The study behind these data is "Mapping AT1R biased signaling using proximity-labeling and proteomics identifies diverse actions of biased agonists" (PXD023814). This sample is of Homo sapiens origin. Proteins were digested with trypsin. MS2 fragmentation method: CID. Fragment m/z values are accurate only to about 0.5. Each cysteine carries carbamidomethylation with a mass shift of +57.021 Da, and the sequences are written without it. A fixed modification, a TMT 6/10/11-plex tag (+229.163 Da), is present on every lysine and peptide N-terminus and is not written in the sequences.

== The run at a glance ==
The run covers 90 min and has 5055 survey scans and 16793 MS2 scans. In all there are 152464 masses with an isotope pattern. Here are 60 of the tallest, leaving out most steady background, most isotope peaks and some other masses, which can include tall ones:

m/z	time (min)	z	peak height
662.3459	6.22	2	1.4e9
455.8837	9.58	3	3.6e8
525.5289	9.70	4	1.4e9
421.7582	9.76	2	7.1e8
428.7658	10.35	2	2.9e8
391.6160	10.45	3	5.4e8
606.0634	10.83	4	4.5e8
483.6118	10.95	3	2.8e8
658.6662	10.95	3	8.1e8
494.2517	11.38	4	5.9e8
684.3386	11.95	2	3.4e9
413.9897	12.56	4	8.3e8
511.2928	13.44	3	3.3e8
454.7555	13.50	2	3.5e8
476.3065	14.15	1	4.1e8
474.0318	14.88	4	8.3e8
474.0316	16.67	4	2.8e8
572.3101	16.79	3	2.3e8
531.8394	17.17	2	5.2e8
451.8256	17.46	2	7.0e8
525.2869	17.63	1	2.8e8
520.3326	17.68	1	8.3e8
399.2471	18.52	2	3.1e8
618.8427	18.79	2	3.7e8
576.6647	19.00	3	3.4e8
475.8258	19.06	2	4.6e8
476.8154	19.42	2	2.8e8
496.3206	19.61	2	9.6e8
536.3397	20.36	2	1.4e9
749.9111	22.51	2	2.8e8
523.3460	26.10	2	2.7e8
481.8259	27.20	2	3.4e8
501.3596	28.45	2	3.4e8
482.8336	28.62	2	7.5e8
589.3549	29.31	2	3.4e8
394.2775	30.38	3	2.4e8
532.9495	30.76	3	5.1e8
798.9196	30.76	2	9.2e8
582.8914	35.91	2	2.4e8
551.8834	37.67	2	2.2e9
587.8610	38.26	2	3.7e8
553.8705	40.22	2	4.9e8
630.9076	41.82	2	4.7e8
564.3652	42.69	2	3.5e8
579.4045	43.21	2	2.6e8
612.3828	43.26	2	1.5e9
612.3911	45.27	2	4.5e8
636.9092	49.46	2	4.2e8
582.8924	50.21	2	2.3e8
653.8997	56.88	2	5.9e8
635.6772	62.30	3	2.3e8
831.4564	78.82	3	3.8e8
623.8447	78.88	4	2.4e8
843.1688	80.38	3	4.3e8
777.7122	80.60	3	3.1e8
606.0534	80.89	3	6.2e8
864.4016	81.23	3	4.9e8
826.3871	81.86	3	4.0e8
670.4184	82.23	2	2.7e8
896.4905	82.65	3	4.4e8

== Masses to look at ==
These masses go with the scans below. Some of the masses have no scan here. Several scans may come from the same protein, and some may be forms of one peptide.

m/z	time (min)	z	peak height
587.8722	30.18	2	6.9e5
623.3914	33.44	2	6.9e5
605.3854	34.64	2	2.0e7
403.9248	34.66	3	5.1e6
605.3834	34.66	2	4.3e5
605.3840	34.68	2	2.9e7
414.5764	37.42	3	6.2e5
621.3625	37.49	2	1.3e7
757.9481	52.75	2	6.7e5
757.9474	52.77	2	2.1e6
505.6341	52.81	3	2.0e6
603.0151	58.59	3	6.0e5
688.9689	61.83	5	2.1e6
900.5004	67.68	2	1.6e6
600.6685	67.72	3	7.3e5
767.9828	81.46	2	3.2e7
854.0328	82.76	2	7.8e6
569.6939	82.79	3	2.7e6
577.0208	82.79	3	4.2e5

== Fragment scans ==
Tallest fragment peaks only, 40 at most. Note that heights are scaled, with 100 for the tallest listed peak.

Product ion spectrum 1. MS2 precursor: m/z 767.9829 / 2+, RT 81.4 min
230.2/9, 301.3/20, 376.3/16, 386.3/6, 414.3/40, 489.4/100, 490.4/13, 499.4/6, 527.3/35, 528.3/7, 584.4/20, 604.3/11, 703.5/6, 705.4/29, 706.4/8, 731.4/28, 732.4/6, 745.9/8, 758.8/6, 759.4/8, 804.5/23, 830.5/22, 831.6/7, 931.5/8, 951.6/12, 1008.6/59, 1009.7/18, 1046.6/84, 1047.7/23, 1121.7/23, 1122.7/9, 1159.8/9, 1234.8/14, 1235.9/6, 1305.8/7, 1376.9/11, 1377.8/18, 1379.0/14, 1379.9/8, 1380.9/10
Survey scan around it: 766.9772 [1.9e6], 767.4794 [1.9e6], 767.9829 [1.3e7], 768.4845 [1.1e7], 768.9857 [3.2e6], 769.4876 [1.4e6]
Sequence: ALLGFVTDLK
Conf.: confident
What each peak is: b(1) (301.3) | y(1) (376.3) | a(2) (386.3) | b(2) (414.3) | y(2) (489.4) | y(2) 13C (490.4) | a(3) (499.4) | b(3) (527.3) | b(3) 13C (528.3) | b(4) (584.4) | y(3) (604.3) | a(5) (703.5) | y(4) (705.4) | y(4) 13C (706.4) | b(5) (731.4) | b(5) 13C (732.4) | y(5) (804.5) | b(6) (830.5) | b(6) 13C (831.6) | b(7) (931.5) | y(6) (951.6) | y(7) (1008.6) | y(7) 13C (1009.7) | b(8) (1046.6) | b(8) 13C (1047.7) | y(8) (1121.7) | y(8) 13C (1122.7) | b(9) (1159.8) | y(9) (1234.8) | y(9) 13C (1235.9)

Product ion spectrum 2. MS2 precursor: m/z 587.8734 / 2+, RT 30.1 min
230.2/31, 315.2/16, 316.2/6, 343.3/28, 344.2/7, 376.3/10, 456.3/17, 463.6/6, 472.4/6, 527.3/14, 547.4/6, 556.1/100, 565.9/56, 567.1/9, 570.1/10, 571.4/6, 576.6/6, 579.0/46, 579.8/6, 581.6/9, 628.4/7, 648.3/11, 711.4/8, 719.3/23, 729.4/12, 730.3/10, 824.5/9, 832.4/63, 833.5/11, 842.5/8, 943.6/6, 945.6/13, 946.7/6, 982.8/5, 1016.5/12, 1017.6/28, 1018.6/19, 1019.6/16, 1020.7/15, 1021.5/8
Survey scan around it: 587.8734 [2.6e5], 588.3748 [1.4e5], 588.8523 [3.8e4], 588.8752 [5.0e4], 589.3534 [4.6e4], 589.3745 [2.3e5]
Sequence: ILATTLTGR
Conf.: confident
What each peak is: a(1) (315.2) | b(1) (343.3) | b(2) (456.3) | b(3) (527.3) | y(5) (547.4) | precursor-H2O 2+ (579.0) | b(4) (628.4) | y(6) (648.3) | b(5)-H2O (711.4) | y(7) (719.3) | b(5) (729.4) | b(6)-H2O (824.5) | y(8) (832.4) | y(8) 13C (833.5) | b(6) (842.5) | b(7) (943.6)

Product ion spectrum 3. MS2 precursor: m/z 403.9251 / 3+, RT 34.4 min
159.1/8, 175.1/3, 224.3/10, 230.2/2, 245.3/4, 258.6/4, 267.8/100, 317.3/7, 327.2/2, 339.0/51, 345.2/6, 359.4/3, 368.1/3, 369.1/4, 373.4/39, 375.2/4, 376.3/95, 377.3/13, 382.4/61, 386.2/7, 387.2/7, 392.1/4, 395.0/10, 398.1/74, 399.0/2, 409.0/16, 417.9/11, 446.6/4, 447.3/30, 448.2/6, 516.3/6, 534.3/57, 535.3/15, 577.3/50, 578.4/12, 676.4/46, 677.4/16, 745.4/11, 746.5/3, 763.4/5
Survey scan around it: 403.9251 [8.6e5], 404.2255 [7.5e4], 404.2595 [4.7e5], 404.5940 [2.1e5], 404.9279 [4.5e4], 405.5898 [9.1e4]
Sequence: LSFVSAK
Conf.: probable
What each peak is: y(2) 2+ (224.3) | y(3) 2+ (267.8) | y(4) 2+ (317.3) | b(4) 2+ (339.0) | b(5)-H2O 2+ (373.4) | y(1) (376.3) | y(1) 13C (377.3) | b(5) 2+ (382.4) | precursor-H2O 3+ (398.1) | b(6)-H2O 2+ (409.0) | b(6) 2+ (417.9) | y(2) (447.3) | y(2) 13C (448.2) | y(3)-H2O (516.3) | y(3) (534.3) | y(3) 13C (535.3) | b(3) (577.3) | b(3) 13C (578.4) | b(4) (676.4) | b(4) 13C (677.4) | b(5)-H2O (745.4) | b(5)-H2O 13C (746.5) | b(5) (763.4)

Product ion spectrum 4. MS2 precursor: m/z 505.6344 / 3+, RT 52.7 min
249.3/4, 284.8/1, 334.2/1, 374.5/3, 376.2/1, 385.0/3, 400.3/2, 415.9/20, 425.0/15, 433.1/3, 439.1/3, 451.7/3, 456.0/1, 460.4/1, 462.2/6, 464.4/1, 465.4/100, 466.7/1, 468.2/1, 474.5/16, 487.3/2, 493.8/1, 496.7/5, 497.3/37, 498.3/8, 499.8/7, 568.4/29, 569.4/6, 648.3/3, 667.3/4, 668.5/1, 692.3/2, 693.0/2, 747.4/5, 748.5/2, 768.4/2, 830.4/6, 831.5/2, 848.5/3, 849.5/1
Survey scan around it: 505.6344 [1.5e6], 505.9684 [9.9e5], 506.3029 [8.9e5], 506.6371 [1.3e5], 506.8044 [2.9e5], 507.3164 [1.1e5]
Sequence: SLFAVTVAPPGAR
Conf.: confident
What each peak is: y(5) 2+ (249.3) | y(8) 2+ (385.0) | b(6)-H2O 2+ (415.9) | b(6) 2+ (425.0) | b(7)-H2O 2+ (465.4) | b(7) 2+ (474.5) | y(5) (497.3) | y(5) 13C (498.3) | precursor-H2O 3+ (499.8) | y(6) (568.4) | y(6) 13C (569.4) | b(4) (648.3) | y(7) (667.3) | y(7) 13C (668.5) | b(5) (747.4) | b(5) 13C (748.5) | b(6)-H2O (830.4) | b(6)-H2O 13C (831.5) | b(6) (848.5) | b(6) 13C (849.5)

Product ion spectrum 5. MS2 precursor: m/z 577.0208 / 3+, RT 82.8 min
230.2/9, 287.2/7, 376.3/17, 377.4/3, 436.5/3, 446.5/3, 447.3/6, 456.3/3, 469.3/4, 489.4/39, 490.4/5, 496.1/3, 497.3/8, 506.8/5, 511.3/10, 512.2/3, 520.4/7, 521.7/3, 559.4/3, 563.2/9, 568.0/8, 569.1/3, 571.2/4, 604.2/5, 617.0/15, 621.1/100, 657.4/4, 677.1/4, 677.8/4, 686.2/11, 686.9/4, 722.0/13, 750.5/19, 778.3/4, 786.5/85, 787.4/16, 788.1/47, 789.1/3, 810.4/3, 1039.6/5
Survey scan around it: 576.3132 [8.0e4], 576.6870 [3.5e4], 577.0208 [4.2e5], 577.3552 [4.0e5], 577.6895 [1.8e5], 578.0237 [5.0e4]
Sequence: GPIPPWLLDIK and a sodium ion in place of a proton (+21.982 Da), position not fixed by the fragments
Conf.: probable
What each peak is: b(1) (287.2) | y(1) (376.3) | y(1) 13C (377.4) | a(3) (469.3) | y(2) (489.4) | y(2) 13C (490.4) | b(3) (497.3) | y(6)-NH3 2+ or y(6)-H2O 2+ (511.3) | y(7)-H2O 2+ (559.4) | precursor-H2O 3+ (571.2) | y(8) 2+ (617.0) | b(9) 2+ (621.1) | y(10) 2+ (722.0)

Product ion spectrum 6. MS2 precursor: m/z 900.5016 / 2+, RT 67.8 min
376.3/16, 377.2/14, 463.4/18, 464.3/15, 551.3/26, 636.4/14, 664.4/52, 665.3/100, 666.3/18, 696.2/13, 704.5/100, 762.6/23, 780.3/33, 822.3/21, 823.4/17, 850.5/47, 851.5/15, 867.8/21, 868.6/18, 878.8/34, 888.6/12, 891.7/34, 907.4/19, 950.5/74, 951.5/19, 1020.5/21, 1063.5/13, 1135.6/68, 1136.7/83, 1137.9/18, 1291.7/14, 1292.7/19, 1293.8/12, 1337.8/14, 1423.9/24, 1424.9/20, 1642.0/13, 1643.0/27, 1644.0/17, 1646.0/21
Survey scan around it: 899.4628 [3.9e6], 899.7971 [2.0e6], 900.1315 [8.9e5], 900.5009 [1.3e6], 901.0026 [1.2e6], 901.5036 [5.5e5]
Sequence: FSSLWGLDTTSK
Conf.: confident
What each peak is: y(1) (376.3) | b(1) (377.2) | y(2) (463.4) | b(2) (464.3) | b(3) (551.3) | a(4) (636.4) | b(4) (664.4) | y(4) (665.3) | y(4) 13C (666.3) | y(5) (780.3) | b(5) (850.5) | b(5) 13C (851.5) | precursor-H2O 2+ (891.7) | b(6) (907.4) | y(7) (950.5) | y(7) 13C (951.5) | b(7) (1020.5) | b(8) (1135.6) | y(8) (1136.7) | y(8) 13C (1137.9) | b(10) (1337.8) | y(11) (1423.9) | y(11) 13C (1424.9)

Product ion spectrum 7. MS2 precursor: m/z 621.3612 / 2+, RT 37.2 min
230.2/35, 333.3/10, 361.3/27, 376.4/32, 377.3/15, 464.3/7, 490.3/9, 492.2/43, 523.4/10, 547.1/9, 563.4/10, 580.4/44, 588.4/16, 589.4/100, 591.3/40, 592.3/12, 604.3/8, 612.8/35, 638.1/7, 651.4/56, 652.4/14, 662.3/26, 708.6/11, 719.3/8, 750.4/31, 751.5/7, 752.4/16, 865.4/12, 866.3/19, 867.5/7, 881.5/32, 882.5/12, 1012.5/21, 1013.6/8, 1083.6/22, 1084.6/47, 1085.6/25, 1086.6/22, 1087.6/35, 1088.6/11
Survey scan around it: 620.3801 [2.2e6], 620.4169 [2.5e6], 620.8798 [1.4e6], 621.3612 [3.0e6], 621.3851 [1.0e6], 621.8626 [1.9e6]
Sequence: MMVAGFK
Conf.: confident
What each peak is: a(1) (333.3) | b(1) (361.3) | y(1) (376.4) | a(2) (464.3) | b(2) (492.2) | y(2) (523.4) | a(3) or y(3)-NH3 (563.4) | y(3) (580.4) | b(3) (591.3) | b(3) 13C (592.3) | precursor-H2O 2+ (612.8) | y(4) (651.4) | y(4) 13C (652.4) | b(4) (662.3) | b(5) (719.3) | y(5) (750.4) | y(5) 13C (751.5) | b(6) (866.3) | b(6) 13C (867.5) | y(6) (881.5) | y(6) 13C (882.5)

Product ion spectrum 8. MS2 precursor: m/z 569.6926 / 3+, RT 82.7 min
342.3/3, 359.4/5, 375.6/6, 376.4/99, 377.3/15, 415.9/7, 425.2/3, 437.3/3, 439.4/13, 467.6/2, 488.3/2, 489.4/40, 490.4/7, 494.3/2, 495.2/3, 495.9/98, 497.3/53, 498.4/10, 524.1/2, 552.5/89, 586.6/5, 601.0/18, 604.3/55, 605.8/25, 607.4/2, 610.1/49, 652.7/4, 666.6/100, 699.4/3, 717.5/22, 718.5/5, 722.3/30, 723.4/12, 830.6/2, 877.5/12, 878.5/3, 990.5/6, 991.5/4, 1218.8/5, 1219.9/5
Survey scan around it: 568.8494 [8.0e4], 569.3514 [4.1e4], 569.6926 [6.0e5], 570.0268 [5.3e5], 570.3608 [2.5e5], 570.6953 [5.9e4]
Compared with scan 5, this peptide measures about 21.98 Da lighter. Shared peaks include scan 5's b(3), y(1) and y(2). Moved by the same mass, divided by the ion's charge: scan 5's b(9) 2+ to 610.1, y(8) 2+ to 605.8.
Sequence: GPIPPWLLDIK
Conf.: confident
What each peak is: y(4) 2+ (359.4) | y(1) (376.4) | y(1) 13C (377.3) | y(5) 2+ (415.9) | b(6) 2+ (439.4) | y(2) (489.4) | y(2) 13C (490.4) | b(7) 2+ (495.9) | b(3) (497.3) | b(3) 13C (498.4) | b(8) 2+ (552.5) | b(9)-H2O 2+ (601.0) | y(3) (604.3) | y(8) 2+ (605.8) | b(9) 2+ (610.1) | b(10) 2+ (666.6) | y(4)-H2O (699.4) | y(4) (717.5) | y(4) 13C (718.5) | y(5) (830.6) | b(6) (877.5) | b(6) 13C (878.5) | b(7) (990.5) | b(7) 13C (991.5) | b(9) (1218.8) | b(9) 13C (1219.9)

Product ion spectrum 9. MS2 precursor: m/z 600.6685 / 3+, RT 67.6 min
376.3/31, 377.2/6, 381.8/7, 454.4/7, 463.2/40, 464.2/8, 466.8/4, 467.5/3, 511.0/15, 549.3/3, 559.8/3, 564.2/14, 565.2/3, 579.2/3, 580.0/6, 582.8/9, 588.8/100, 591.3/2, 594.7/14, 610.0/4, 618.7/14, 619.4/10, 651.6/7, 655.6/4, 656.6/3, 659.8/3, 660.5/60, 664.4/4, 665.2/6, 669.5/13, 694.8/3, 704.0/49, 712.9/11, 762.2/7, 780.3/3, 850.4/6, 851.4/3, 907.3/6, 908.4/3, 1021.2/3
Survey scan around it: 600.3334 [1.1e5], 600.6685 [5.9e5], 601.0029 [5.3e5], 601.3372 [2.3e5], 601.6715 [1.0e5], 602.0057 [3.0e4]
The same neutral mass as scan 6, at another charge and at about the same time. Recurring here: that scan's b(4), b(5), b(6), y(1), y(2) and y(5).
Sequence: FSSLWGLDTTSK
Conf.: confident
What each peak is: y(1) (376.3) | y(2) (463.2) | b(7) 2+ (511.0) | y(3) (564.2) | y(3) 13C (565.2) | precursor-H2O 3+ (594.7) | b(9) 2+ (618.7) | b(4) (664.4) | b(10) 2+ (669.5) | b(11)-H2O 2+ (704.0) | b(11) 2+ or y(11) 2+ (712.9) | y(5) (780.3) | b(5) (850.4) | b(5) 13C (851.4) | b(6) (907.3) | b(6) 13C (908.4)

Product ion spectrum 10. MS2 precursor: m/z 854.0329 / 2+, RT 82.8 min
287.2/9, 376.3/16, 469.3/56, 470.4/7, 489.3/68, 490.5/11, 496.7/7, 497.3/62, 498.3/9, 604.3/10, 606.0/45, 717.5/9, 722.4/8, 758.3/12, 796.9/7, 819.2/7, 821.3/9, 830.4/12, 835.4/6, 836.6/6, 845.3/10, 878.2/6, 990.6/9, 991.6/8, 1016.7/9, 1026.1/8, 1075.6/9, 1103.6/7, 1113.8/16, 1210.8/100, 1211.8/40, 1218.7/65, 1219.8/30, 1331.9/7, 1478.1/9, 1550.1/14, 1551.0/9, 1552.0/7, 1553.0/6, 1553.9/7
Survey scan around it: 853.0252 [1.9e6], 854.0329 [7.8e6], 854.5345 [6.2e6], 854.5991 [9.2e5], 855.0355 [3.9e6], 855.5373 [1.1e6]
The same neutral mass as scan 8, in a different charge state and at about the same time. The peaks in common include that scan's b(7), b(9), y(1), y(2), y(3), y(4), y(5) and y(8) 2+.
Sequence: GPIPPWLLDIK
Conf.: confident
What each peak is: b(1) (287.2) | y(1) (376.3) | a(3) (469.3) | y(2) (489.3) | y(2) 13C (490.5) | b(3) (497.3) | b(3) 13C (498.3) | y(3) (604.3) | y(8) 2+ (606.0) | y(4) (717.5) | y(5) (830.4) | precursor-H2O 2+ (845.3) | b(7) (990.6) | y(6) (1016.7) | b(8) (1103.6) | y(7) (1113.8) | y(8) (1210.8) | y(8) 13C (1211.8) | b(9) (1218.7) | b(9) 13C (1219.8) | b(10) (1331.9)

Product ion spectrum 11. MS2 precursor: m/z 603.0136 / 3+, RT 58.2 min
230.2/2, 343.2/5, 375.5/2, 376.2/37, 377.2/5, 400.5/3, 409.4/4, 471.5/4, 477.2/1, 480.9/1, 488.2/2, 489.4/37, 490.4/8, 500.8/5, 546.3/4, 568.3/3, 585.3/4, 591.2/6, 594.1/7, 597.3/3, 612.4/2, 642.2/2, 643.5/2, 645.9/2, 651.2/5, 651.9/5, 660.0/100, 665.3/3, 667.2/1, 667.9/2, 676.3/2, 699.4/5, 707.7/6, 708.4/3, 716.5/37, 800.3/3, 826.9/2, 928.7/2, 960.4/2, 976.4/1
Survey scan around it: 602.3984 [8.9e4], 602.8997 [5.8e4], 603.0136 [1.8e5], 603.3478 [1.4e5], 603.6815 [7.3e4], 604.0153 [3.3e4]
Sequence: LPTASTCMNLLK
Conf.: confident
What each peak is: b(1) (343.2) | y(1) (376.2) | y(1) 13C (377.2) | y(2) (489.4) | y(2) 13C (490.4) | b(4) (612.4) | b(10) 2+ (660.0) | y(4) or b(11) 2+ (716.5) | b(7) (960.4)

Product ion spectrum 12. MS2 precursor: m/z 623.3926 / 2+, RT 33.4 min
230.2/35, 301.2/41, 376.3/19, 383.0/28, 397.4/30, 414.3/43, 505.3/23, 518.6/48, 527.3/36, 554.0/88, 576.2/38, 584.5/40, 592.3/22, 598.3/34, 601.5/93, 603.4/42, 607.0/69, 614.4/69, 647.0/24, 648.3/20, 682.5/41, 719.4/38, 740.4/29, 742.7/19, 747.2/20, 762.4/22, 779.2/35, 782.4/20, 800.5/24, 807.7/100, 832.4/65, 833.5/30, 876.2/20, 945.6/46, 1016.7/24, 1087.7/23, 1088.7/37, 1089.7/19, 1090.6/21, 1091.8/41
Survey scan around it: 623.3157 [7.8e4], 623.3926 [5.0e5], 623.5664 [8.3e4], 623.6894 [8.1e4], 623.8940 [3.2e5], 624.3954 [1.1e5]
Relative to scan 2, this peptide measures about 71.04 Da heavier. Recurring here: scan 2's y(6), y(7) and y(8). Moved by the same mass: scan 2's b(1) to 414.3 (b(2) here), b(2) to 527.3 (b(3) here), b(3) to 598.3 (b(4) here), b(5) to 800.5 (b(6) here).
Sequence: AILATTLTGR
Conf.: confident
What each peak is: b(1) (301.2) | b(2) (414.3) | b(3) (527.3) | b(4) (598.3) | precursor-H2O 2+ (614.4) | y(6) (648.3) | y(7) (719.4) | b(6)-H2O (782.4) | b(6) (800.5) | y(8) (832.4) | y(8) 13C (833.5) | y(9) (945.6)

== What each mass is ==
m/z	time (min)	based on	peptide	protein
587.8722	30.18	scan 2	ILATTLTGR	CEP89
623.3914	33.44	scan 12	AILATTLTGR	CEP89
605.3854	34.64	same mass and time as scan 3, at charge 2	LSFVSAK	NECTIN2
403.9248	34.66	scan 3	LSFVSAK	NECTIN2
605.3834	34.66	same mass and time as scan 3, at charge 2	LSFVSAK	NECTIN2
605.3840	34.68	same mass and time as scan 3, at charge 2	LSFVSAK	NECTIN2
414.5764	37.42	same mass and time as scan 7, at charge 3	MMVAGFK	HNRNPU
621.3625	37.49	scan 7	MMVAGFK	HNRNPU
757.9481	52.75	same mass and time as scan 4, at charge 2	SLFAVTVAPPGAR	HNRNPU
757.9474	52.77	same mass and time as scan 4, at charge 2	SLFAVTVAPPGAR	HNRNPU
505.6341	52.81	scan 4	SLFAVTVAPPGAR	HNRNPU
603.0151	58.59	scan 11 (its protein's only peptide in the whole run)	LPTASTCMNLLK	UBE3C (rests on one peptide)
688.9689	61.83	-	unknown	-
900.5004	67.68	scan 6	FSSLWGLDTTSK	TIAM1
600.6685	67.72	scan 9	FSSLWGLDTTSK	TIAM1
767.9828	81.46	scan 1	ALLGFVTDLK	ATP2B4
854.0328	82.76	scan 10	GPIPPWLLDIK	CEP89
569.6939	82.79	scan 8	GPIPPWLLDIK	CEP89
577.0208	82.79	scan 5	GPIPPWLLDIK plus a sodium ion in place of a proton (+21.982 Da), site not determined	CEP89

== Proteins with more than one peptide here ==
- Scans 2, 5, 8, 10 and 12: 3 peptides of Centrosomal protein of 89 kDa (CEP89, Q96ST8). These scans cover residues 55-64 and 354-364 of its 783 residues.
- Scans 4 and 7: 2 peptides of Heterogeneous nuclear ribonucleoprotein U (HNRNPU, Q00839). These scans cover residues 192-204 and 537-543 of its 825 residues.